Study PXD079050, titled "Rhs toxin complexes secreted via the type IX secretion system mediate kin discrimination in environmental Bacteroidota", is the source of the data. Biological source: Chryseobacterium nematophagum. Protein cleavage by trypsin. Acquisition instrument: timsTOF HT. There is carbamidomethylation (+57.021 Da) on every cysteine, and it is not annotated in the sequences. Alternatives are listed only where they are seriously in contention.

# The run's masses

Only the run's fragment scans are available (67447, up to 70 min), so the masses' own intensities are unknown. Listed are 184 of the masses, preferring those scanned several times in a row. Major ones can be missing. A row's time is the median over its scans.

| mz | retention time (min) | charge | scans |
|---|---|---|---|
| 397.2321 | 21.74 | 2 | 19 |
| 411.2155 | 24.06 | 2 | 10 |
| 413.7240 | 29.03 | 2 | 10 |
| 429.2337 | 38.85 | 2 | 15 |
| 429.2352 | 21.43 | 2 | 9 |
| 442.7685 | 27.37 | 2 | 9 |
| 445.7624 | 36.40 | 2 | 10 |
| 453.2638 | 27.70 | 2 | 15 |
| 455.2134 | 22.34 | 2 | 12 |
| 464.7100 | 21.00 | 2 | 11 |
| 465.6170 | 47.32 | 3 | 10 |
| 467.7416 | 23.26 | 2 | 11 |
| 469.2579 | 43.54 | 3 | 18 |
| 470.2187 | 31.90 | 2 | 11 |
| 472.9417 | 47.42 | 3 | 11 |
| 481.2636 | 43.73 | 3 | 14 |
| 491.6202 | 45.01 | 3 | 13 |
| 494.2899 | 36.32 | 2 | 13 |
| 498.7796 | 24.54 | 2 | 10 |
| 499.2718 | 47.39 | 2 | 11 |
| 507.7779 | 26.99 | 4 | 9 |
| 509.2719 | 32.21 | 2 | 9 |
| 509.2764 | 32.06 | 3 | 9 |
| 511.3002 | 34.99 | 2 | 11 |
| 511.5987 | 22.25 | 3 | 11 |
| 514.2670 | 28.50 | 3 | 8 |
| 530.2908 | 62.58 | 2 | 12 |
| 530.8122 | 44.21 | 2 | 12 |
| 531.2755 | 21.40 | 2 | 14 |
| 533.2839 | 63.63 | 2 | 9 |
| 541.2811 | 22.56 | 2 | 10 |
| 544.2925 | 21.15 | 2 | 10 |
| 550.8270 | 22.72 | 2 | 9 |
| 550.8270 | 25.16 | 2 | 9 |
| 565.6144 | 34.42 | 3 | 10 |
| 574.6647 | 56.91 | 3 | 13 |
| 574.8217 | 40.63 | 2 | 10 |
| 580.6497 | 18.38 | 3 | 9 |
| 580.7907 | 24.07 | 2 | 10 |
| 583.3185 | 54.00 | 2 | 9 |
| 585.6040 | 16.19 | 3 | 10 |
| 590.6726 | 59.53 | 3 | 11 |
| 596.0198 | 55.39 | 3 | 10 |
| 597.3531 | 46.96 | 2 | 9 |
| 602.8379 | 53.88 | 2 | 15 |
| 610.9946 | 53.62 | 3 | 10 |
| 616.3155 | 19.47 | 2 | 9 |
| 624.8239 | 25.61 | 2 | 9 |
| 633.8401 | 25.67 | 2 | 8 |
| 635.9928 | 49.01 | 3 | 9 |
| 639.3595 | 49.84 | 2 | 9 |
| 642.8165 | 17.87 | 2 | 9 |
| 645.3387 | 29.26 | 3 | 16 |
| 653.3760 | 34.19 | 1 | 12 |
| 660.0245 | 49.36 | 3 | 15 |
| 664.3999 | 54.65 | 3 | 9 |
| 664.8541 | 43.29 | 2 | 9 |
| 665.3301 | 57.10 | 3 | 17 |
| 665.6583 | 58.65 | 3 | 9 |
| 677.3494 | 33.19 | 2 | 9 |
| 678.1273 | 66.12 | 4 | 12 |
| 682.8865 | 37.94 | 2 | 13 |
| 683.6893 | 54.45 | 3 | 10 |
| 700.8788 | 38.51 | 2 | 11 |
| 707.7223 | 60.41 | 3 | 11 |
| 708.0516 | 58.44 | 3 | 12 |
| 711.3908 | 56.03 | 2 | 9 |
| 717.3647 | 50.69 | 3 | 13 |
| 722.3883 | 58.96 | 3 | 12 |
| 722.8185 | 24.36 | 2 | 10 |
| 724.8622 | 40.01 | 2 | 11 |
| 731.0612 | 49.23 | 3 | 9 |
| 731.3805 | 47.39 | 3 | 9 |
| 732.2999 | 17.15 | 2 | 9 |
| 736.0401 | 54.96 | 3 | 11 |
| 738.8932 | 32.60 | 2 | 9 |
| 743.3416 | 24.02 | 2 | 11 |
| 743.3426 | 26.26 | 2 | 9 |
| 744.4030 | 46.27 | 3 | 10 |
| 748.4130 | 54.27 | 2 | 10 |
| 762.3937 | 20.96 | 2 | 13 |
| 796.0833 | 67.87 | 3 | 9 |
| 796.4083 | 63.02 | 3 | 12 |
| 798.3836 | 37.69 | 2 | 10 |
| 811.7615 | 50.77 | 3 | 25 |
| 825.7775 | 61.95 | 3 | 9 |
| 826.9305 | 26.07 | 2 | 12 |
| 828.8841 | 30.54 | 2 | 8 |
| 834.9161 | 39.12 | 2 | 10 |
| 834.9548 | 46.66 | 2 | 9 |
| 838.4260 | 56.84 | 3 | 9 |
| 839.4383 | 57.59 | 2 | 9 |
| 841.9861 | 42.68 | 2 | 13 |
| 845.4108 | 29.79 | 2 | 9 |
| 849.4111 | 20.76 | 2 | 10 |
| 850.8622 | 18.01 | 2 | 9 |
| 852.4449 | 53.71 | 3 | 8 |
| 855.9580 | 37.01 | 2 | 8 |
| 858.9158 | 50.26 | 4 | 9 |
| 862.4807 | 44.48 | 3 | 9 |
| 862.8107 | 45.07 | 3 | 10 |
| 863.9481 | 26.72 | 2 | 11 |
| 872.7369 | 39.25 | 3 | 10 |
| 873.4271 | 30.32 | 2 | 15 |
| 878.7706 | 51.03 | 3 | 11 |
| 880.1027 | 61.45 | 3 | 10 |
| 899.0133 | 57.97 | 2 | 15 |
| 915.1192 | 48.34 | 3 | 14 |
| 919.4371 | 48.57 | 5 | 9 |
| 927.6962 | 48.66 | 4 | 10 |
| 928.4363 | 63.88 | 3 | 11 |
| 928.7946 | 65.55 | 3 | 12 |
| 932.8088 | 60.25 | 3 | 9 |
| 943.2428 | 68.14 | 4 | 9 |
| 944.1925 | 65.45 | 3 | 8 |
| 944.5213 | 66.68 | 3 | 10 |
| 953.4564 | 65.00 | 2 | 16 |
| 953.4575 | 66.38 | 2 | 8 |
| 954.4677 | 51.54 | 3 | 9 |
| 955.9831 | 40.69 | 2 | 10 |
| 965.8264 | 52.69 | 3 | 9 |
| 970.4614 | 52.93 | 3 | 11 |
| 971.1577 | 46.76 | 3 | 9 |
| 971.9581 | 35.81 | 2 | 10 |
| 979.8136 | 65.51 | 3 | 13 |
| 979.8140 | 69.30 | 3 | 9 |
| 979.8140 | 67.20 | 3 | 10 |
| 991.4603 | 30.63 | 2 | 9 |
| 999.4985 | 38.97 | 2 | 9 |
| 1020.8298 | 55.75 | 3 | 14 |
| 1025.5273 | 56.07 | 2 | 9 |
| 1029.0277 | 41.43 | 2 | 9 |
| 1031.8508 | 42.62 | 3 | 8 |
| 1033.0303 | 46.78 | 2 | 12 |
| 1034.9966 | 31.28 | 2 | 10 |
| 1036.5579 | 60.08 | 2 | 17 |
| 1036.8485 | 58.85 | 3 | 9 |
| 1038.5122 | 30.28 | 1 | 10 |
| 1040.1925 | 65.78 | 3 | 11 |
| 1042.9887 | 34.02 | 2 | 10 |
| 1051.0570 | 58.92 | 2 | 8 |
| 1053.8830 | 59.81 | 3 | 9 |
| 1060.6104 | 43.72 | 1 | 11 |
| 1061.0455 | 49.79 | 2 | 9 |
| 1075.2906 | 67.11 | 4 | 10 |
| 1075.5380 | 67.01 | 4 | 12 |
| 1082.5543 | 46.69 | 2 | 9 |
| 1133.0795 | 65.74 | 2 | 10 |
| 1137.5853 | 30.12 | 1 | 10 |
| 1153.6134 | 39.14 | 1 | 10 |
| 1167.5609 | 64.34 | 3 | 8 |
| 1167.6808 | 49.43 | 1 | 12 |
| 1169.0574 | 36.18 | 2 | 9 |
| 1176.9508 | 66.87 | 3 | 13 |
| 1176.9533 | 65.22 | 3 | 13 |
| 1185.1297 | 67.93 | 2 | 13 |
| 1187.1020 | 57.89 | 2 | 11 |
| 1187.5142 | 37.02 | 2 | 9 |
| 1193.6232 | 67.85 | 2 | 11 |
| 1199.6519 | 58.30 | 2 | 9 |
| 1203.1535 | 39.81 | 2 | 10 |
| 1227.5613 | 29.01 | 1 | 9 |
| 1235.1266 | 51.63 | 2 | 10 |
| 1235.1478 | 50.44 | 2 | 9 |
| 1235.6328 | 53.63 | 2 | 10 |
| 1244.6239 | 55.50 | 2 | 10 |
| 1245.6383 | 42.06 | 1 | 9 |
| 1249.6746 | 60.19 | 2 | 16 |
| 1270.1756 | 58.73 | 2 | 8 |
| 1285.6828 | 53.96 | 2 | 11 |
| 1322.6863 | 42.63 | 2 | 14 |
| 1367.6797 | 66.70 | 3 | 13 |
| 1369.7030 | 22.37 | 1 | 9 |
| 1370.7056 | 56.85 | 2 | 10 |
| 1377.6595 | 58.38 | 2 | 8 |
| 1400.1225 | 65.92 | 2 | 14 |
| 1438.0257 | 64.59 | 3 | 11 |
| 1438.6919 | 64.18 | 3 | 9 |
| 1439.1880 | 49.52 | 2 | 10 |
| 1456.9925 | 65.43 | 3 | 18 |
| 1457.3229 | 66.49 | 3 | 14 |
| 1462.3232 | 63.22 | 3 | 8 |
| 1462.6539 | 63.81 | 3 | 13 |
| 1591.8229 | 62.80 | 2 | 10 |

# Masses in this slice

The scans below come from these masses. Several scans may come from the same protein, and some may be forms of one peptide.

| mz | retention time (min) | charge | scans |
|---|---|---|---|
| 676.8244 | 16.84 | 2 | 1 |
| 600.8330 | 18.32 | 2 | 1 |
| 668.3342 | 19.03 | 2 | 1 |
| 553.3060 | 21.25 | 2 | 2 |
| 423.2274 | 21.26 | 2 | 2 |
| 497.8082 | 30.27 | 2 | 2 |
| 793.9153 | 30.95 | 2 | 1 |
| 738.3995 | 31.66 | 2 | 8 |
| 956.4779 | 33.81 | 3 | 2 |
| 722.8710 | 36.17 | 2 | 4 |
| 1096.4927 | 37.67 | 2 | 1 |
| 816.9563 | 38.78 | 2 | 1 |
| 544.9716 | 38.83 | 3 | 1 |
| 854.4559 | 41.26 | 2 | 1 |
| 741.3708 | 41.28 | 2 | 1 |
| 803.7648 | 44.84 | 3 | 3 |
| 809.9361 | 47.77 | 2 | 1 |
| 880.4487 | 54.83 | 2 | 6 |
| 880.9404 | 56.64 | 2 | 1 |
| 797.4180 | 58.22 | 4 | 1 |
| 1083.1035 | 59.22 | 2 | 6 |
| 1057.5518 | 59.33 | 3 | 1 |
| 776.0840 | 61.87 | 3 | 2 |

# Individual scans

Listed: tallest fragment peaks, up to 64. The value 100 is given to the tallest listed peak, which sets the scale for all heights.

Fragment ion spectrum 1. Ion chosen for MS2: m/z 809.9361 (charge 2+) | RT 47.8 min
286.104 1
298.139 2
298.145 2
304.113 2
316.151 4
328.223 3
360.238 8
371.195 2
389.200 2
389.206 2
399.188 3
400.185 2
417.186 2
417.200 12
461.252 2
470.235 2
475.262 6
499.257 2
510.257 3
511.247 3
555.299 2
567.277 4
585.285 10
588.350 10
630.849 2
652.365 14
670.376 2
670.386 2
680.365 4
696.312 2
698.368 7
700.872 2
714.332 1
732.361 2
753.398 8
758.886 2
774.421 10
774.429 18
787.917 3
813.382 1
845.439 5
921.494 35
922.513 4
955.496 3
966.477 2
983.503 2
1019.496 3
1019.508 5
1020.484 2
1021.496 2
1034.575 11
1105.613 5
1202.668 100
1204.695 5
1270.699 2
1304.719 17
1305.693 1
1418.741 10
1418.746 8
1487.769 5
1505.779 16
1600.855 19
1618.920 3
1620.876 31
Explained peaks: 360.238 [y3 +KGR], 475.262 [y4 +D], 588.350 [y5 +L], 774.429 [y6 +W], 921.494 [y7 +F], 461.252 [y7 2+], 1034.575 [y8 +I], 1105.613 [y9 +A], 1202.668 [y10 +P], 652.365 [y11 2+ +T], 1418.741 [y12 +D], 1505.779 [y13 +S], 753.398 [y13 2+], 316.151 [b3 +LSD], 417.200 [b4 +T], 585.285 [b6 +PA], 698.368 [b7 +I], 845.439 [b8 +F], 700.872 [y12-H2O 2+], 1487.769 [y13-H2O], 298.139 [b3-H2O], 399.188 [b4-H2O], 567.277 [b6-H2O], 680.365 [b7-H2O], 389.206 [a4], 670.376 [a7], 286.104 [internal-SDT-H2O], 304.113 [internal-SDT]
First choice: LSDTPAIFWLDKGR (0.99)
From: Isocitrate dehydrogenase [NADP] (D1632_09180, A0A3M7LB53)

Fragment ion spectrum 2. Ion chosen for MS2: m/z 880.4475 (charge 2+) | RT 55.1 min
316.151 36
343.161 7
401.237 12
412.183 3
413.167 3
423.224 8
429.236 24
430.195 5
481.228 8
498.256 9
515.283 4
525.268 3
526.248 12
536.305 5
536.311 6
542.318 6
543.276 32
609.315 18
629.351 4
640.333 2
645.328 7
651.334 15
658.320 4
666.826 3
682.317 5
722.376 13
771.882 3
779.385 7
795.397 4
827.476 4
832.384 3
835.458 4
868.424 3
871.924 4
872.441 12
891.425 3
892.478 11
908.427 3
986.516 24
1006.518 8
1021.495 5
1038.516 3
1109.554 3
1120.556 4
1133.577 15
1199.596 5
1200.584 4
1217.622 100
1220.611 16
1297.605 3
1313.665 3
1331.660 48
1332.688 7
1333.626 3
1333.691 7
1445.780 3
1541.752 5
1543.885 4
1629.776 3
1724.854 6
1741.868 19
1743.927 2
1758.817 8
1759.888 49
Explained peaks: 423.224 [y3 +FEK], 536.305 [y4 +L], 651.334 [y5 +D], 722.376 [y6 +A], 835.458 [y7 +L], 892.478 [y8 +G], 1006.518 [y9 +N], 1120.556 [y10 +N], 1217.622 [y11 +P], 609.315 [y11 2+], 1331.660 [y12 +N], 316.151 [b3 +SLD], 429.236 [b4 +I], 543.276 [b5 +N], 640.333 [b6 +P], 868.424 [b8 +NN], 1038.516 [b10 +GL], 1109.554 [b11 +A], 1199.596 [y11-H2O], 1200.584 [y11-NH3], 1313.665 [y12-H2O], 1541.752 [y14-H2O], 771.882 [y14-NH3 2+], 525.268 [b5-H2O], 526.248 [b5-NH3], 908.427 [b9-NH3], 1021.495 [b10-NH3], 401.237 [a4], 515.283 [a5], 871.924 [precursor-NH3 2+], 1759.888 [precursor], 343.161 [internal-DIN]
First choice: SLDINPNNGLADLFEK (0.99)
From: Isocitrate dehydrogenase [NADP] (D1632_09180, A0A3M7LB53)

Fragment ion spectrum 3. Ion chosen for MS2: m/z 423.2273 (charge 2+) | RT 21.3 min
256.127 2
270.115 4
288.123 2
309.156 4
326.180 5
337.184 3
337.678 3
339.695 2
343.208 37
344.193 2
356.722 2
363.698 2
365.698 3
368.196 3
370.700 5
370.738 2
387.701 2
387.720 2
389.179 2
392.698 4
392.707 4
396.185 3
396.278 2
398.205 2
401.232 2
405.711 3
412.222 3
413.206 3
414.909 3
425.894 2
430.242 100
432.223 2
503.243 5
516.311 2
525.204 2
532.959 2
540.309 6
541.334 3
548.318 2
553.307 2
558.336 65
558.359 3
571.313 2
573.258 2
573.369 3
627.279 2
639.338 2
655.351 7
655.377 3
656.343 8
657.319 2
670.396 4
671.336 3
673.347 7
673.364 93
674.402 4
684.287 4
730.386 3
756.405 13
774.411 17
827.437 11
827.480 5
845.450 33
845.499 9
Explained peaks: 343.208 [y3 +PAR], 430.242 [y4 +S], 558.336 [y5 +K], 673.364 [y6 +D], 337.184 [y6 2+], 774.411 [y7 +T], 288.123 [b3 +ATD], 503.243 [b5 +KS], 671.336 [b7 +PA], 326.180 [y3-NH3], 655.351 [y6-H2O], 656.343 [y6-NH3], 756.405 [y7-H2O], 398.205 [b4-H2O], 845.450 [precursor], 256.127 [internal-SPA]
First choice: ATDKSPAR (0.99)
From: Isocitrate dehydrogenase [NADP] (D1632_09180, A0A3M7LB53)

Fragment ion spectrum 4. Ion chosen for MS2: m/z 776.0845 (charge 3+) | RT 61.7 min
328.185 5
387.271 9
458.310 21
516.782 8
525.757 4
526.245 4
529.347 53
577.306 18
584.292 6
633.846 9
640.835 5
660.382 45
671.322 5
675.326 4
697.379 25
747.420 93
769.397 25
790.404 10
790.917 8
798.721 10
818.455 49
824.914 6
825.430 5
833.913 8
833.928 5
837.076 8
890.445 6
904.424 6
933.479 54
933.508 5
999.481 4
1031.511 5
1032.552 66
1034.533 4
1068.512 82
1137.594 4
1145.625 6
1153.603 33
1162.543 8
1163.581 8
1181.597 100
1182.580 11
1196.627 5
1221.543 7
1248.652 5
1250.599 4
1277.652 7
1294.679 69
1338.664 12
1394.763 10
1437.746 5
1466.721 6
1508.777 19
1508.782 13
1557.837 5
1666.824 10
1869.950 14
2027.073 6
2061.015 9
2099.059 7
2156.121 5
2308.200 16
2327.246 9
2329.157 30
Explained peaks: 387.271 [y3 +LVR], 458.310 [y4 +A], 529.347 [y5 +A], 660.382 [y6 +M], 747.420 [y7 +S], 818.455 [y8 +A], 933.479 [y9 +D], 1032.552 [y10 +V], 516.782 [y10 2+], 1145.625 [y11 +I], 1557.837 [y15], 2156.121 [y20], 769.397 [b7], 1068.512 [b10 +PSD], 1181.597 [b11 +I], 1294.679 [b12 +I], 697.379 [b13 2+ +V], 1508.777 [b14 +D], 790.404 [b15 2+ +A], 833.928 [b16 2+ +S], 525.757 [b10-H2O 2+], 526.245 [b10-NH3 2+], 1163.581 [b11-H2O], 1277.652 [b12-NH3], 824.914 [b16-H2O 2+], 890.445 [b17-H2O 2+], 1153.603 [a11], 328.185 [internal-IVD]
First choice: GITNFHVPSDIIVDASMAALVR (0.99)
From: Isocitrate dehydrogenase [NADP] (D1632_09180, A0A3M7LB53)

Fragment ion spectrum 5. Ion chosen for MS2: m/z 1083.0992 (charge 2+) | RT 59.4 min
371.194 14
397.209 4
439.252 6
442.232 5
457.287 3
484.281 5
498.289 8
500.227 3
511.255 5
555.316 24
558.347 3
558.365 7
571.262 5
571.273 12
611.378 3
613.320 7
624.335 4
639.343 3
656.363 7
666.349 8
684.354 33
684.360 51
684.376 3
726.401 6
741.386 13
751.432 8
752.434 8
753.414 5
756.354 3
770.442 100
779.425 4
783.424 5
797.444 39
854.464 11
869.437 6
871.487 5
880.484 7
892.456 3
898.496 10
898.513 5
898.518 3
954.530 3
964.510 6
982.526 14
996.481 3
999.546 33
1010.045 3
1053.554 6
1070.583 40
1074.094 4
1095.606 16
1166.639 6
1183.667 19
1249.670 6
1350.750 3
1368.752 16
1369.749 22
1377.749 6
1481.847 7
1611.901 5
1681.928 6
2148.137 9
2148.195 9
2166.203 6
Explained peaks: 558.365 [y5], 770.442 [y7 +PD], 898.496 [y8 +Q], 999.546 [y9 +T], 1070.583 [y10 +A], 1183.667 [y11 +L], 656.363 [y12 2+ +Q], 1368.752 [y13 +G], 1481.847 [y14 +L], 1681.928 [y16 +AE], 371.194 [b4], 484.281 [b5 +L], 555.316 [b6 +A], 684.354 [b7 +E], 797.444 [b8 +L], 854.464 [b9 +G], 982.526 [b10 +Q], 1095.606 [b11 +L], 1166.639 [b12 +A], 752.434 [y7-H2O], 753.414 [y7-NH3], 880.484 [y8-H2O], 1053.554 [y10-NH3], 1350.750 [y13-H2O], 666.349 [b7-H2O], 779.425 [b8-H2O], 964.510 [b10-H2O], 1249.670 [b13-H2O], 1377.749 [b14-H2O], 954.530 [a10], 1074.094 [precursor-H2O 2+], 511.255 [internal-PDANI], 624.335 [internal-PDANII], 1369.749 [y13 M+1]
First choice: IADALAELGQLATQPDANIIK (0.99)
From: Isocitrate dehydrogenase [NADP] (D1632_09180, A0A3M7LB53)

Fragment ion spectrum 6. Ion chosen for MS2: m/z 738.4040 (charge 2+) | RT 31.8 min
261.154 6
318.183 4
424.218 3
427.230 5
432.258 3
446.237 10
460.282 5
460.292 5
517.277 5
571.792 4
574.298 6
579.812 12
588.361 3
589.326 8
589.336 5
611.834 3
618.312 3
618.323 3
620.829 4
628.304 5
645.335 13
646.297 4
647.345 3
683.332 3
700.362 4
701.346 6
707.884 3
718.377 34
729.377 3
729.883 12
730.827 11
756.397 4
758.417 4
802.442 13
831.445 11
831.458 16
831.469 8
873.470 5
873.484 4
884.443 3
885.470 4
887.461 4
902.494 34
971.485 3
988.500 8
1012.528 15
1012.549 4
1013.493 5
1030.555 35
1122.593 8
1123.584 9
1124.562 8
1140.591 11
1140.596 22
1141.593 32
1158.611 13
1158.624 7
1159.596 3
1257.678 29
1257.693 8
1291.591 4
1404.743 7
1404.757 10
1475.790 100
Explained peaks: 261.154 [y2 +NK], 460.292 [y4 +AK], 589.326 [y5 +E], 718.377 [y6 +E], 831.458 [y7 +I], 902.494 [y8 +A], 1030.555 [y9 +Q], 1158.611 [y10 +Q], 579.812 [y10 2+], 1257.678 [y11 +V], 1404.743 [y12 +F], 318.183 [b3 +AFV], 446.237 [b4 +Q], 574.298 [b5 +Q], 645.335 [b6 +A], 758.417 [b7 +I], 887.461 [b8 +E], 700.362 [y6-H2O], 701.346 [y6-NH3], 885.470 [y8-NH3], 1012.549 [y9-H2O], 1140.596 [y10-H2O], 1141.593 [y10-NH3], 620.829 [y11-NH3 2+], 628.304 [b6-NH3], 729.883 [precursor-NH3 2+], 1475.790 [precursor], 427.230 [internal-VQQA]
First choice: AFVQQAIEEAKNK (0.99)
From: Isocitrate dehydrogenase [NADP] (D1632_09180, A0A3M7LB53)
Further peaks fit a co-eluting peptide: WGDMDAALADKER, charge 2, m/z 739.35; its peaks: 432.258 [y3], 618.323 [y5], 802.442 [y7], 873.484 [y8], 988.500 [y9], 1291.591 [y12]

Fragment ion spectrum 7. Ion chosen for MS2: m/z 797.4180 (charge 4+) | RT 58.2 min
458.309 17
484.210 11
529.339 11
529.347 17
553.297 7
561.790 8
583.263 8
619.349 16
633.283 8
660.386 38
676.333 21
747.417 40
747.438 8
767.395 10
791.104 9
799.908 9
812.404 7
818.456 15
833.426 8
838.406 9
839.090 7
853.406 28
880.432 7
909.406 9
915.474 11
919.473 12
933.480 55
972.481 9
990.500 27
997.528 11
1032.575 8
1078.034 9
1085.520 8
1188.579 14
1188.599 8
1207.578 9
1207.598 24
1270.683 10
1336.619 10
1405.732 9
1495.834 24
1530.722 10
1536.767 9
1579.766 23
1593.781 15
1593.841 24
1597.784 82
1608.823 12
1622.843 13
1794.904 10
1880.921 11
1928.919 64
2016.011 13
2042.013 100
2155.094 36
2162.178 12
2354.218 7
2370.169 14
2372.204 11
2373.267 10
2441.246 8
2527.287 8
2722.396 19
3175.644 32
Relative to scan 4, the neutral mass is about 860.41 Da heavier. Shared peaks include that scan's y4, y5, y6, y7, y8 and y9. Shifted by that mass: that scan's b10 to 1928.919 (b18 here), b11 to 2042.013 (b19 here), b12 to 2155.094 (b20 here).
Explained peaks: 458.309 [y4], 529.347 [y5 +A], 660.386 [y6 +M], 747.417 [y7 +S], 818.456 [y8 +A], 933.480 [y9 +D], 1530.722 [b14], 1928.919 [b18], 2042.013 [b19 +I], 2155.094 [b20 +I], 1078.034 [b20 2+], 2527.287 [b24], 915.474 [y9-H2O]
First choice: VAM[Oxidation]VNSDKGITNFHVPSDIIVDASMAALVR (0.90)
From: Isocitrate dehydrogenase [NADP] (D1632_09180, A0A3M7LB53)

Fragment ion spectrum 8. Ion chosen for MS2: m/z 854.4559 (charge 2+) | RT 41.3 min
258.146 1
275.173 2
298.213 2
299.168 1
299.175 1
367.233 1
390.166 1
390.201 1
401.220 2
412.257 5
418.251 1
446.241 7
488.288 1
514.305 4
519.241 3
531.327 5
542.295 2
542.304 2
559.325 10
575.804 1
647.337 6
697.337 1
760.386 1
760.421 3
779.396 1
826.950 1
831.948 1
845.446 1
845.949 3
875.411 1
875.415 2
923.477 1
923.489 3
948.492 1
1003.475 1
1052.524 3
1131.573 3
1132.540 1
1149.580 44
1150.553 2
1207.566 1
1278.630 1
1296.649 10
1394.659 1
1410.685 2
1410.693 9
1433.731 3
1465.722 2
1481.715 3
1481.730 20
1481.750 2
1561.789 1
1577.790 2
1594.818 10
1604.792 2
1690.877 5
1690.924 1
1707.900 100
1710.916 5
Explained peaks: 275.173 [y2 +QK], 390.201 [y3 +D], 519.241 [y4 +E], 647.337 [y5 +K], 760.421 [y6 +L], 923.489 [y7 +Y], 1052.524 [y8 +E], 1149.580 [y9 +P], 1296.649 [y10 +F], 1410.693 [y11 +N], 1481.730 [y12 +A], 1594.818 [y13 +L], 298.213 [b3 +ILA], 412.257 [b4 +N], 559.325 [b5 +F], 948.492 [b8 +PEY], 1433.731 [b12], 1561.789 [b13 +Q], 258.146 [y2-NH3], 1131.573 [y9-H2O], 1278.630 [y10-H2O], 697.337 [y11-NH3 2+], 1577.790 [y13-NH3], 542.295 [b5-NH3], 531.327 [a5], 845.446 [precursor-H2O 2+], 845.949 [precursor-NH3 2+], 1707.900 [precursor], 299.175 [internal-LAN], 390.166 [internal-PEY], 446.241 [internal-LANF], 760.386 [internal-PEYLKE]
First choice: ILANFPEYLKEDQK (0.99)
From: Isocitrate dehydrogenase [NADP] (D1632_09180, A0A3M7LB53)

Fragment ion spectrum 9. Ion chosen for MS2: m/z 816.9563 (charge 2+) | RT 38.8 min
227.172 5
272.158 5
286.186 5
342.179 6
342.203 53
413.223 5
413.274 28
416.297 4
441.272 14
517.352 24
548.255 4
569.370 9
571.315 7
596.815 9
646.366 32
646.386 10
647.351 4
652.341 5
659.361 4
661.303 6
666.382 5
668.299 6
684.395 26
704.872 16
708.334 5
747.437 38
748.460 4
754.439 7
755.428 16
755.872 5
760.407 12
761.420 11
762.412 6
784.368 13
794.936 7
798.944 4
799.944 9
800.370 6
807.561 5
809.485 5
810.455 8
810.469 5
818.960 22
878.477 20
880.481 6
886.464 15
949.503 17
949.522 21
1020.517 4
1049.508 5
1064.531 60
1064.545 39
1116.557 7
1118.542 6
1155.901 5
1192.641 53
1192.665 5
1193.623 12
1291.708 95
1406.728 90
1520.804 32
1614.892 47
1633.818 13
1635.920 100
Explained peaks: 416.297 [y3 +LKR], 517.352 [y4 +T], 646.386 [y5 +E], 747.437 [y6 +T], 878.477 [y7 +M], 949.522 [y8 +A], 1064.545 [y9 +D], 1192.641 [y10 +K], 596.815 [y10 2+], 1291.708 [y11 +V], 646.366 [y11 2+], 1406.728 [y12 +D], 760.407 [y13 2+ +L], 227.172 [b2 +IL], 342.203 [b3 +D], 441.272 [b4 +V], 569.370 [b5 +K], 684.395 [b6 +D], 755.428 [b7 +A], 886.464 [b8 +M], 1116.557 [b10 +TE], 286.186 [y2-NH3], 666.382 [b6-H2O], 413.274 [a4]
First choice: ILDVKDAMTETLKR (0.99)
From: Isocitrate dehydrogenase [NADP] (D1632_09180, A0A3M7LB53)

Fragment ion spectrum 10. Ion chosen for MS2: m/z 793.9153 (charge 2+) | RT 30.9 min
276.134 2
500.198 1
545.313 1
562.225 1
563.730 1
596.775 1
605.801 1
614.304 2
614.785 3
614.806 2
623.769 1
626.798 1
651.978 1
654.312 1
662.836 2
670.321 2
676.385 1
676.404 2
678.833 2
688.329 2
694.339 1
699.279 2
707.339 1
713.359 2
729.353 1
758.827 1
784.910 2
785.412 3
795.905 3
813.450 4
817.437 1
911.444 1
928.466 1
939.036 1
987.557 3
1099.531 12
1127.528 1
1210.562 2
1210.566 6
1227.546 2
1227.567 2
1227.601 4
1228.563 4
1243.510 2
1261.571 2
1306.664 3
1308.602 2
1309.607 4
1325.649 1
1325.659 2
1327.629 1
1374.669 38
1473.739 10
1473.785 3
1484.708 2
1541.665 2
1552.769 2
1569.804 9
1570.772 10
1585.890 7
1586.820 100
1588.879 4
Explained peaks: 676.385 [y6], 813.450 [y7 +H], 928.466 [y8 +D], 1099.531 [y10 +GN], 1227.601 [y11 +Q], 614.304 [y11 2+], 1374.669 [y12 +F], 1473.739 [y13 +V], 545.313 [b5], 911.444 [b8 +NDH], 1127.528 [b10 +SE], 1228.563 [b11 +T], 614.785 [b11 2+], 1327.629 [b12 +V], 1210.566 [y11-NH3], 678.833 [y12-H2O 2+], 1210.562 [b11-H2O], 1309.607 [b12-H2O], 784.910 [precursor-H2O 2+], 1586.820 [precursor], 614.806 [y11 2+ M+1], 785.412 [precursor-H2O 2+ M+1]
First choice: IVFQGNDHSETVLK (0.99)
From: Isocitrate dehydrogenase [NADP] (D1632_09180, A0A3M7LB53)

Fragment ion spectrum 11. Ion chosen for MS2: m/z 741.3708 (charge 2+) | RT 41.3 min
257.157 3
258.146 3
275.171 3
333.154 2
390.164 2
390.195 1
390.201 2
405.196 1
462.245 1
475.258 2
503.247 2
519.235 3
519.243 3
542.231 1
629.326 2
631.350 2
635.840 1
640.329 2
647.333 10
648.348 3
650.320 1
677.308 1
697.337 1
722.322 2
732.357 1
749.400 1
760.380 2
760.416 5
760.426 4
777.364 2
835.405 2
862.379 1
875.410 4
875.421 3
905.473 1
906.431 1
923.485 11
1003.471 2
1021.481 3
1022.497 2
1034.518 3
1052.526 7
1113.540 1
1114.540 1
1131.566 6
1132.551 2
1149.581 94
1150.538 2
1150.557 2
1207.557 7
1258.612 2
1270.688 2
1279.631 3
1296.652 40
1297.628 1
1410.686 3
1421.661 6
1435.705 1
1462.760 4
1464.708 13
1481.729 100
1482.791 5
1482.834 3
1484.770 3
Against scan 8, this peptide measures about 226.17 Da lighter. Shared peaks include that scan's y4, y5, y6, y7, y8, y9, y10 and y11. Shifted by that mass: scan 8's b5 to 333.154 (b3 here), b8 to 722.322 (b6 here), b12 to 1207.557 (b10 here).
Explained peaks: 275.171 [y2 +QK], 390.201 [y3 +D], 519.243 [y4 +E], 647.333 [y5 +K], 760.416 [y6 +L], 923.485 [y7 +Y], 462.245 [y7 2+], 1052.526 [y8 +E], 1149.581 [y9 +P], 1296.652 [y10 +F], 1410.686 [y11 +N], 333.154 [b3 +ANF], 722.322 [b6 +PEY], 835.405 [b7 +L], 1207.557 [b10 +KED], 258.146 [y2-NH3], 629.326 [y5-H2O], 905.473 [y7-H2O], 1034.518 [y8-H2O], 1131.566 [y9-H2O], 1132.551 [y9-NH3], 1279.631 [y10-NH3], 697.337 [y11-NH3 2+], 542.231 [b5-NH3], 732.357 [precursor-H2O 2+], 1481.729 [precursor], 390.164 [internal-PEY], 503.247 [internal-PEYL]
First choice: ANFPEYLKEDQK (0.99)
From: Isocitrate dehydrogenase [NADP] (D1632_09180, A0A3M7LB53)

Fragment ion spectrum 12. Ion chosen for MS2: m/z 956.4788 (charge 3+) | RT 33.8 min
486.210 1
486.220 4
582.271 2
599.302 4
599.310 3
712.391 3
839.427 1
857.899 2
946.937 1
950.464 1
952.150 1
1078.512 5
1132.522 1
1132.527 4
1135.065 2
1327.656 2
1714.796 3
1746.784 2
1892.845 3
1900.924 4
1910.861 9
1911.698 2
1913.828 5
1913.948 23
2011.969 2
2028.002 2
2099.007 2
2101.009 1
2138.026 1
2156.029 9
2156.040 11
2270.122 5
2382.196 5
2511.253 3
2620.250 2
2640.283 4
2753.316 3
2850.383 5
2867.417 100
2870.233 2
Explained peaks: 1132.527 [y9], 1714.796 [y14], 857.899 [y14 2+], 950.464 [y16 2+ +GK], 2099.007 [y18 +AQ], 2156.029 [y19 +G], 1078.512 [y19 2+], 1135.065 [y20 2+ +I], 2382.196 [y21 +L], 2511.253 [y22 +E], 2640.283 [y23 +E], 486.220 [b4], 599.302 [b5 +L], 712.391 [b6 +I], 2620.250 [b23], 2138.026 [y19-H2O], 582.271 [b5-NH3], 2101.009 [b19-H2O], 2867.417 [precursor]
First choice: INEELIGAQGKPQEIDGYYRTDETK (0.90)
From: Isocitrate dehydrogenase [NADP] (D1632_09180, A0A3M7LB53)

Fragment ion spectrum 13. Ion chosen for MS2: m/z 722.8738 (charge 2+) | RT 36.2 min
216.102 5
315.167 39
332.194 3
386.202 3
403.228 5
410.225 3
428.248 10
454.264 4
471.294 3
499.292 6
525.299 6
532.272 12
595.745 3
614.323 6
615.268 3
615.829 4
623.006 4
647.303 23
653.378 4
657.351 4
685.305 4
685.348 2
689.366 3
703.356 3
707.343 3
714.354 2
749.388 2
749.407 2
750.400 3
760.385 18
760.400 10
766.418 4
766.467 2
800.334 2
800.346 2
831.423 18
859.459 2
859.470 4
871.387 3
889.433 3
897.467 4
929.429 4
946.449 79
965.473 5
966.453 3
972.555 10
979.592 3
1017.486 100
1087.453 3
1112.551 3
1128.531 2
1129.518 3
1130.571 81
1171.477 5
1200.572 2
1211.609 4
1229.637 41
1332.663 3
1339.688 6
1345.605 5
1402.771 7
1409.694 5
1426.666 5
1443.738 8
Explained peaks: 332.194 [y3 +NAK], 403.228 [y4 +A], 532.272 [y5 +E], 647.303 [y6 +D], 760.385 [y7 +L], 831.423 [y8 +A], 946.449 [y9 +D], 1017.486 [y10 +A], 1130.571 [y11 +L], 1229.637 [y12 +V], 216.102 [b2 +SQ], 315.167 [b3 +V], 428.248 [b4 +L], 499.292 [b5 +A], 614.323 [b6 +D], 685.348 [b7 +A], 386.202 [y4-NH3], 929.429 [y9-NH3], 1112.551 [y11-H2O], 1211.609 [y12-H2O], 1339.688 [y13-H2O], 471.294 [a5], 714.354 [precursor-NH3 2+]
First choice: SQVLADALDEANAK (0.99)
From: Isocitrate dehydrogenase [NADP] (D1632_09180, A0A3M7LB53)
Further peaks fit a co-eluting peptide: SDDGVLVAYPNPAK, charge 2, m/z 723.38; its peaks: 689.366 [y6], 760.400 [y7], 859.470 [y8], 972.555 [y9]

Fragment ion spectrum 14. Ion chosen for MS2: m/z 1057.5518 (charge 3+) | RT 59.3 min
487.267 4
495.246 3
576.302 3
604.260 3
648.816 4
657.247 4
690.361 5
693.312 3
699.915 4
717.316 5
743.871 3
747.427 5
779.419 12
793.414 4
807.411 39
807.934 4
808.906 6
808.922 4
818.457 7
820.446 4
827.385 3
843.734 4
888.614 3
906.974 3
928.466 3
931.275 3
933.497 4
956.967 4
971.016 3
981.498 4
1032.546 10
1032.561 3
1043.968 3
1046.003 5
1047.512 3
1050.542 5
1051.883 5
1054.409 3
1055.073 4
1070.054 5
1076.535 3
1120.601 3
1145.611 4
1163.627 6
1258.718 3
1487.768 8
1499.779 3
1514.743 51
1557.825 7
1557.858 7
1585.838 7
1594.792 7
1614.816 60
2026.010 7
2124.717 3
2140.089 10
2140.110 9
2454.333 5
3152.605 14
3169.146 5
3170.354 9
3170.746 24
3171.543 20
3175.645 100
Compared with scan 7, this peptide measures about 16.01 Da lighter. The peaks in common include scan 7's y7, y8 and y9. Moved by the same mass, divided by the ion's charge: that scan's b14 to 1514.743, b19 to 2026.010, b20 2+ to 1070.054.
Explained peaks: 747.427 [y7], 818.457 [y8 +A], 933.497 [y9 +D], 1032.546 [y10 +V], 1258.718 [y12 +II], 1557.825 [y15 +PSD], 779.419 [y15 2+], 971.016 [y18 2+ +FHV], 1163.627 [y22 2+], 2454.333 [y23 +K], 717.316 [b7], 1514.743 [b14], 807.411 [b15 2+ +V], 956.967 [b18 2+ +PSD], 2026.010 [b19 +I], 1070.054 [b20 2+ +I], 820.446 [y16-NH3 2+], 1051.883 [precursor-NH3 3+]
First choice: VAMVNSDKGITNFHVPSDIIVDASMAALVR (0.90)
From: Isocitrate dehydrogenase [NADP] (D1632_09180, A0A3M7LB53)

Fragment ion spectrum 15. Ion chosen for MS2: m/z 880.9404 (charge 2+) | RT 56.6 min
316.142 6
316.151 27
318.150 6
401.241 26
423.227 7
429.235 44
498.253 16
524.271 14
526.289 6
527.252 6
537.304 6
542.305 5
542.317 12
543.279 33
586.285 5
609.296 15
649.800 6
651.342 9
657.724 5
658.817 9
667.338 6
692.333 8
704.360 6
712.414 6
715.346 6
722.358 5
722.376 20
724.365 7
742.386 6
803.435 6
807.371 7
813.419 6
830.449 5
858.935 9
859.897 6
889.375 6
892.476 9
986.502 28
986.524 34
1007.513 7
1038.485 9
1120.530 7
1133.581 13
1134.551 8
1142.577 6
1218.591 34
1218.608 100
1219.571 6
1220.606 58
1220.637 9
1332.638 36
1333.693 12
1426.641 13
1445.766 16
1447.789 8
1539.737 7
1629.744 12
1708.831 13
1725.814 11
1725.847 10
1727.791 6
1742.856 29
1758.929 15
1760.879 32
Relative to scan 2, the neutral mass is about 0.99 Da heavier. Recurring here: scan 2's b3, b4, b5, y3, y5, y6 and y8. Shifted by that mass: scan 2's y9 to 1007.513, y11 to 1218.608, y12 to 1332.638.
Explained peaks: 423.227 [y3 +FEK], 651.342 [y5 +DL], 722.376 [y6 +A], 892.476 [y8 +GL], 1007.513 [y9 +N[Deamidated]], 1218.608 [y11 +PN], 1332.638 [y12 +N], 316.151 [b3 +SLD], 429.235 [b4 +I], 543.279 [b5 +N], 704.360 [y6-H2O], 401.241 [a4], 1760.879 [precursor]
First choice: SLDINPNN[Deamidated]GLADLFEK (0.98)
From: Isocitrate dehydrogenase [NADP] (D1632_09180, A0A3M7LB53)

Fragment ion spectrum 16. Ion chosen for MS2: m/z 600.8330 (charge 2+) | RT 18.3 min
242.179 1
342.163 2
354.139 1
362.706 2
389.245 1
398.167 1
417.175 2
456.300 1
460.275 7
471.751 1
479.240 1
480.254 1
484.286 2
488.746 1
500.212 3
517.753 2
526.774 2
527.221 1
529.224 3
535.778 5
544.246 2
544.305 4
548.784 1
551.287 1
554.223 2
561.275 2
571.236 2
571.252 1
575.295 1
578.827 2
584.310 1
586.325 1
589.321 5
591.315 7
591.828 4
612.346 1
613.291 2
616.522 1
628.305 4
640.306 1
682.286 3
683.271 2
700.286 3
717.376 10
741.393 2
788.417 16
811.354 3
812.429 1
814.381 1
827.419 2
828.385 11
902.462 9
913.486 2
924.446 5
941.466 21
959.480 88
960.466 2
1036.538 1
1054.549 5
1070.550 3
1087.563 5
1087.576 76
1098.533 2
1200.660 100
Explained peaks: 389.245 [y3 +EIK], 460.275 [y4 +A], 589.321 [y5 +E], 717.376 [y6 +Q], 788.417 [y7 +A], 902.462 [y8 +N], 959.480 [y9 +G], 1087.576 [y10 +K], 484.286 [b5], 612.346 [b6 +Q], 741.393 [b7 +E], 812.429 [b8 +A], 941.466 [b9 +E], 1054.549 [b10 +I], 1070.550 [y10-NH3], 535.778 [y10-NH3 2+], 924.446 [b9-NH3], 1036.538 [b10-H2O], 591.828 [precursor-H2O 2+], 1200.660 [precursor]
First choice: IKGNAQEAEIK (0.99)
From: Isocitrate dehydrogenase [NADP] (D1632_09180, A0A3M7LB53)

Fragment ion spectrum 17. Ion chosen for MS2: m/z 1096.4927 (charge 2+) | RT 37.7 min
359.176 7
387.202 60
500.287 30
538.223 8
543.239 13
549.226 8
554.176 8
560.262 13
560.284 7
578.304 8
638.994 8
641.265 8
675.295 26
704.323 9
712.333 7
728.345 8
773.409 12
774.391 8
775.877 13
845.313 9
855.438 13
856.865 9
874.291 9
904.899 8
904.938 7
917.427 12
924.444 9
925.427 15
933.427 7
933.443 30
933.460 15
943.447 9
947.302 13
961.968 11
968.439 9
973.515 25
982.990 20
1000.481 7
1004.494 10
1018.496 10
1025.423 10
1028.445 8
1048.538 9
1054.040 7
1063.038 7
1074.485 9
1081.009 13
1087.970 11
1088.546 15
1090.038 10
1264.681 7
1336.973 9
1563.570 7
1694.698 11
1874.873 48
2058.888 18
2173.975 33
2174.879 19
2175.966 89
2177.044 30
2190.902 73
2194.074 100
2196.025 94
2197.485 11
Explained peaks: 387.202 [y3 +PDR], 500.287 [y4 +I], 773.409 [y6 +CI], 973.515 [y8 +TV], 1088.546 [y9 +D], 1874.873 [y16], 560.262 [b4], 675.295 [b5 +D], 855.438 [y7-NH3], 543.239 [b4-NH3], 1087.970 [precursor-NH3 2+]
First choice: MWNKDGNEEDTVCIIPDR (0.90)
From: Isocitrate dehydrogenase [NADP] (D1632_09180, A0A3M7LB53)

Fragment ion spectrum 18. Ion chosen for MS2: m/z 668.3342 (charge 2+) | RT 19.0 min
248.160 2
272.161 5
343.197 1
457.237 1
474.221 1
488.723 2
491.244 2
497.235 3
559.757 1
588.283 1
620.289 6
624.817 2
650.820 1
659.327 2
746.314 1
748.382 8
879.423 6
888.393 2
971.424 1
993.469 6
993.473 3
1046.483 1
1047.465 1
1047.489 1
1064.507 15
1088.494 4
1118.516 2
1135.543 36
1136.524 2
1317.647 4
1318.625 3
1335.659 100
Explained peaks: 248.160 [y2 +TK], 491.244 [y4 +NE], 620.289 [y5 +E], 748.382 [y6 +K], 879.423 [y7 +M], 993.469 [y8 +N], 497.235 [y8 2+], 1064.507 [y9 +A], 1135.543 [y10 +A], 624.817 [y11 2+ +I], 272.161 [b3 +SIA], 343.197 [b4 +A], 457.237 [b5 +N], 588.283 [b6 +M], 1088.494 [b10], 474.221 [y4-NH3], 488.723 [y8-NH3 2+], 1046.483 [y9-H2O], 1047.489 [y9-NH3], 1118.516 [y10-NH3], 559.757 [y10-NH3 2+], 659.327 [precursor-H2O 2+], 1335.659 [precursor]
First choice: SIAANMKENETK (0.99)
From: Isocitrate dehydrogenase [NADP] (D1632_09180, A0A3M7LB53)

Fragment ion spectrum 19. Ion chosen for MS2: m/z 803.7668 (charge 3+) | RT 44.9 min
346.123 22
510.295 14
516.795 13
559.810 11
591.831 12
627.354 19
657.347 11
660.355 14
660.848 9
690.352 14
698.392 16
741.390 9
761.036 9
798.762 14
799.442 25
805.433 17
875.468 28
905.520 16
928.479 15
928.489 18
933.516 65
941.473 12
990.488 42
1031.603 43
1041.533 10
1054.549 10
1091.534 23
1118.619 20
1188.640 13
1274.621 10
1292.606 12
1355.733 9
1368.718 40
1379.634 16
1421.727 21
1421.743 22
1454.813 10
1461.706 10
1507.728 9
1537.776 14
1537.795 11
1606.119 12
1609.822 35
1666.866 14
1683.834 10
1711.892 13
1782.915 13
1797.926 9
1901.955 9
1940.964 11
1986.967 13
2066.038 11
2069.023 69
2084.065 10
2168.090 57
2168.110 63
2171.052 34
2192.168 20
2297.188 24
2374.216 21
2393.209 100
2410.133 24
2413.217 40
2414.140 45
Relative to scan 16, the neutral mass is about 1208.63 Da heavier. The peaks in common include scan 16's b7, b9 and b10. Shifted by that mass: scan 16's y5 to 1797.926 (y17 here), y9 to 2168.090 (y21 here).
Explained peaks: 627.354 [y6], 698.392 [y7 +A], 799.442 [y8 +T], 928.489 [y9 +E], 1355.733 [y13], 1797.926 [y17], 2168.090 [y21], 741.390 [b7], 941.473 [b9 +AE], 1054.549 [b10 +I], 591.831 [b11 2+ +K], 1368.718 [b13 +AD], 1711.892 [b16 +IET], 1782.915 [b17 +A], 990.488 [y19-NH3 2+]
First choice: IKGNAQEAEIKADIETALANGPR (0.99)
From: Isocitrate dehydrogenase [NADP] (D1632_09180, A0A3M7LB53)

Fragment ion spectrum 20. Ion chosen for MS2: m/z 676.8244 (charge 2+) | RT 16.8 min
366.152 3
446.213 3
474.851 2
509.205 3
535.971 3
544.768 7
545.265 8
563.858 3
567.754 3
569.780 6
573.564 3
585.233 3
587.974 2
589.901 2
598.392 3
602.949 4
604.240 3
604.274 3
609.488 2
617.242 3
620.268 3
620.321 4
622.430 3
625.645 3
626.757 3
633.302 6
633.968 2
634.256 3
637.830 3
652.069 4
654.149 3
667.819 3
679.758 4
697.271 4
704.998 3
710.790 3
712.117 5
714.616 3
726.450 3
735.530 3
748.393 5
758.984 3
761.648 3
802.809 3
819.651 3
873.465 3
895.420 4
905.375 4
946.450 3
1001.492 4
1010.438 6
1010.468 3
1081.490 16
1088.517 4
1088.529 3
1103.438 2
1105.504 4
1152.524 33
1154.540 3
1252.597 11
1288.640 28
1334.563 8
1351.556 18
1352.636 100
Against scan 18, this peptide measures about 16.98 Da heavier. Recurring here: scan 18's y6. Shifted by that mass, divided by the ion's charge: that scan's y8 to 1010.438, y9 to 1081.490, y10 to 1152.524, y11 2+ to 633.302.
Explained peaks: 748.393 [y6], 895.420 [y7 +M[Oxidation]], 1010.438 [y8 +N[Deamidated]], 1081.490 [y9 +A], 1152.524 [y10 +A], 633.302 [y11 2+ +I], 1105.504 [b10], 946.450 [y8-CH4SO], 1088.529 [y10-CH4SO], 567.754 [y10-H2O 2+], 667.819 [precursor-H2O 2+], 1352.636 [precursor]
First choice: SIAAN[Deamidated]M[Oxidation]KENETK (0.95)
From: Isocitrate dehydrogenase [NADP] (D1632_09180, A0A3M7LB53)

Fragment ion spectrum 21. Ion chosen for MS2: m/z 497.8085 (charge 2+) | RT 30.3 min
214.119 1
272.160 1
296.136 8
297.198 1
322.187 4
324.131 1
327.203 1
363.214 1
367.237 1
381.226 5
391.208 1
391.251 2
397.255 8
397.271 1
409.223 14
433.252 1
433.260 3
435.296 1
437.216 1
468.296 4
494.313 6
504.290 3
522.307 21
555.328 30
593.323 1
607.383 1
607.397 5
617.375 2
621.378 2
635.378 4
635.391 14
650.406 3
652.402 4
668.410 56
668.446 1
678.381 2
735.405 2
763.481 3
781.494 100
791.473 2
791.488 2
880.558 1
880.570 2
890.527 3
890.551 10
Explained peaks: 397.255 [y3 +HLK], 468.296 [y4 +A], 555.328 [y5 +S], 668.410 [y6 +L], 781.494 [y7 +L], 391.251 [y7 2+], 880.558 [y8 +V], 214.119 [b2 +NV], 327.203 [b3 +L], 735.405 [b7], 650.406 [y6-H2O], 763.481 [y7-H2O], 272.160 [internal-LSA], 296.136 [internal-SAH], 322.187 [internal-AHL], 409.223 [internal-LSAH]
First choice: NVLLSAHLK (0.99)
From: Isocitrate dehydrogenase [NADP] (D1632_09180, A0A3M7LB53)

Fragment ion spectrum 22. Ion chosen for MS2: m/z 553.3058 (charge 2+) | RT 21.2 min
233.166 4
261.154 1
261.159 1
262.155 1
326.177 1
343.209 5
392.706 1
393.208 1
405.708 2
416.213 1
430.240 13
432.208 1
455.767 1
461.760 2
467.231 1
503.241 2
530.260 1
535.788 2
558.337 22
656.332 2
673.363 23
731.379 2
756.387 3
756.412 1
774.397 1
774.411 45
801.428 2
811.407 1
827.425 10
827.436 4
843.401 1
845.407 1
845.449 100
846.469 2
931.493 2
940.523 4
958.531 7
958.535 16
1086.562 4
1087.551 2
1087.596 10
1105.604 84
Relative to scan 3, this peptide measures about 260.16 Da heavier. Recurring here: that scan's y3, y4, y5, y6 and y7. Shifted by that mass: scan 3's b7 to 931.493 (b9 here).
Explained peaks: 343.209 [y3 +PAR], 430.240 [y4 +S], 558.337 [y5 +K], 673.363 [y6 +D], 774.411 [y7 +T], 845.449 [y8 +A], 958.531 [y9 +L], 261.159 [b2 +FL], 931.493 [b9], 656.332 [y6-NH3], 827.436 [y8-H2O], 940.523 [y9-H2O], 530.260 [b5-H2O], 233.166 [a2], 1105.604 [precursor], 416.213 [internal-ATDK], 432.208 [internal-TDKS]
First choice: FLATDKSPAR (0.99)
From: Isocitrate dehydrogenase [NADP] (D1632_09180, A0A3M7LB53)

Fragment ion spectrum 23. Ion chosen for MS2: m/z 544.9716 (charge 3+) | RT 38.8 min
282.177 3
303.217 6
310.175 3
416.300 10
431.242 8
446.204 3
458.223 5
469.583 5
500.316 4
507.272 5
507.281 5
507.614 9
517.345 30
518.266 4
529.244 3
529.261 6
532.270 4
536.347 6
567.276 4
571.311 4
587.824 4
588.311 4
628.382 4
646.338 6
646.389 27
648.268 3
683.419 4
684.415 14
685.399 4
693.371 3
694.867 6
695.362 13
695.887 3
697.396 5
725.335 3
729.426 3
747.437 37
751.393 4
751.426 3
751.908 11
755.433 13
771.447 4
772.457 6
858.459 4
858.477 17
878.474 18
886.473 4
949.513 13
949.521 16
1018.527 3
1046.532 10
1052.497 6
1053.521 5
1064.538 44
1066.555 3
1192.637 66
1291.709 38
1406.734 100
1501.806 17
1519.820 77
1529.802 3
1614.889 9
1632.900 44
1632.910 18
The same neutral mass as scan 9, at another charge and at about the same time. Shared peaks include scan 9's y5, y6, y7, y8, y9, y10, y11 and y12.
Explained peaks: 303.217 [y2 +KR], 416.300 [y3 +L], 517.345 [y4 +T], 646.389 [y5 +E], 747.437 [y6 +T], 878.474 [y7 +M], 949.513 [y8 +A], 1064.538 [y9 +D], 1192.637 [y10 +K], 1291.709 [y11 +V], 431.242 [y11 3+], 1406.734 [y12 +D], 469.583 [y12 3+], 1519.820 [y13 +L], 507.281 [y13 3+], 755.433 [b7], 886.473 [b8 +M], 500.316 [y4-NH3], 628.382 [y5-H2O], 729.426 [y6-H2O], 1046.532 [y9-H2O], 587.824 [y10-H2O 2+], 588.311 [y10-NH3 2+], 694.867 [y12-H2O 2+], 695.362 [y12-NH3 2+], 1501.806 [y13-H2O], 751.908 [y13-NH3 2+], 858.477 [a8], 1632.900 [precursor], 458.223 [internal-DVKD]
First choice: ILDVKDAMTETLKR (0.99)
From: Isocitrate dehydrogenase [NADP] (D1632_09180, A0A3M7LB53)

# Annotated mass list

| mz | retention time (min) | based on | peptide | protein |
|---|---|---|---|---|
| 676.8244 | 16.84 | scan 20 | SIAAN[Deamidated]M[Oxidation]KENETK | Isocitrate dehydrogenase [NADP] (A0A3M7LB53) |
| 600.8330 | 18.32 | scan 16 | IKGNAQEAEIK | Isocitrate dehydrogenase [NADP] (A0A3M7LB53) |
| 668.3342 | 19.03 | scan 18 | SIAANMKENETK | Isocitrate dehydrogenase [NADP] (A0A3M7LB53) |
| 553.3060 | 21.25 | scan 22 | FLATDKSPAR | Isocitrate dehydrogenase [NADP] (A0A3M7LB53) |
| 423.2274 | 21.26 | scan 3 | ATDKSPAR | Isocitrate dehydrogenase [NADP] (A0A3M7LB53) |
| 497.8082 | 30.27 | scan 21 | NVLLSAHLK | Isocitrate dehydrogenase [NADP] (A0A3M7LB53) |
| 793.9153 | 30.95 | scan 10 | IVFQGNDHSETVLK | Isocitrate dehydrogenase [NADP] (A0A3M7LB53) |
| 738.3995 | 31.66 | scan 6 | AFVQQAIEEAKNK | Isocitrate dehydrogenase [NADP] (A0A3M7LB53) |
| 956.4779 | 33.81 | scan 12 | INEELIGAQGKPQEIDGYYRTDETK | Isocitrate dehydrogenase [NADP] (A0A3M7LB53) |
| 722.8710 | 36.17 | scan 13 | SQVLADALDEANAK | Isocitrate dehydrogenase [NADP] (A0A3M7LB53) |
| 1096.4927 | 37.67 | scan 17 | MWNKDGNEEDTVCIIPDR | Isocitrate dehydrogenase [NADP] (A0A3M7LB53) |
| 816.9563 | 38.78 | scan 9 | ILDVKDAMTETLKR | Isocitrate dehydrogenase [NADP] (A0A3M7LB53) |
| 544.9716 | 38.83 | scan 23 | ILDVKDAMTETLKR | Isocitrate dehydrogenase [NADP] (A0A3M7LB53) |
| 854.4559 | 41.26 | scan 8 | ILANFPEYLKEDQK | Isocitrate dehydrogenase [NADP] (A0A3M7LB53) |
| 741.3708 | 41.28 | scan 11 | ANFPEYLKEDQK | Isocitrate dehydrogenase [NADP] (A0A3M7LB53) |
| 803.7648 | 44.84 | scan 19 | IKGNAQEAEIKADIETALANGPR | Isocitrate dehydrogenase [NADP] (A0A3M7LB53) |
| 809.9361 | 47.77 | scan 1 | LSDTPAIFWLDKGR | Isocitrate dehydrogenase [NADP] (A0A3M7LB53) |
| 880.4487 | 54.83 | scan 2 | SLDINPNNGLADLFEK | Isocitrate dehydrogenase [NADP] (A0A3M7LB53) |
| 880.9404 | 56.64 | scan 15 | SLDINPNN[Deamidated]GLADLFEK | Isocitrate dehydrogenase [NADP] (A0A3M7LB53) |
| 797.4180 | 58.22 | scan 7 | VAM[Oxidation]VNSDKGITNFHVPSDIIVDASMAALVR | Isocitrate dehydrogenase [NADP] (A0A3M7LB53) |
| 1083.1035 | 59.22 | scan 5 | IADALAELGQLATQPDANIIK | Isocitrate dehydrogenase [NADP] (A0A3M7LB53) |
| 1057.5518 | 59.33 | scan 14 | VAMVNSDKGITNFHVPSDIIVDASMAALVR | Isocitrate dehydrogenase [NADP] (A0A3M7LB53) |
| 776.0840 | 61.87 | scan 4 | GITNFHVPSDIIVDASMAALVR | Isocitrate dehydrogenase [NADP] (A0A3M7LB53) |

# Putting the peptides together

- Scans 1, 2, 3, 4, 5, 6, 7, 8, 9, 10, 11, 12, 13, 14, 15, 16, 17, 18, 19, 20, 21, 22 and 23: 19 peptides of Isocitrate dehydrogenase [NADP] (D1632_09180, A0A3M7LB53). These scans cover residues 49-83, 199-212, 235-256, 289-357, 362-379, 478-491, 517-530, 625-648 and 685-721 of its 739 residues.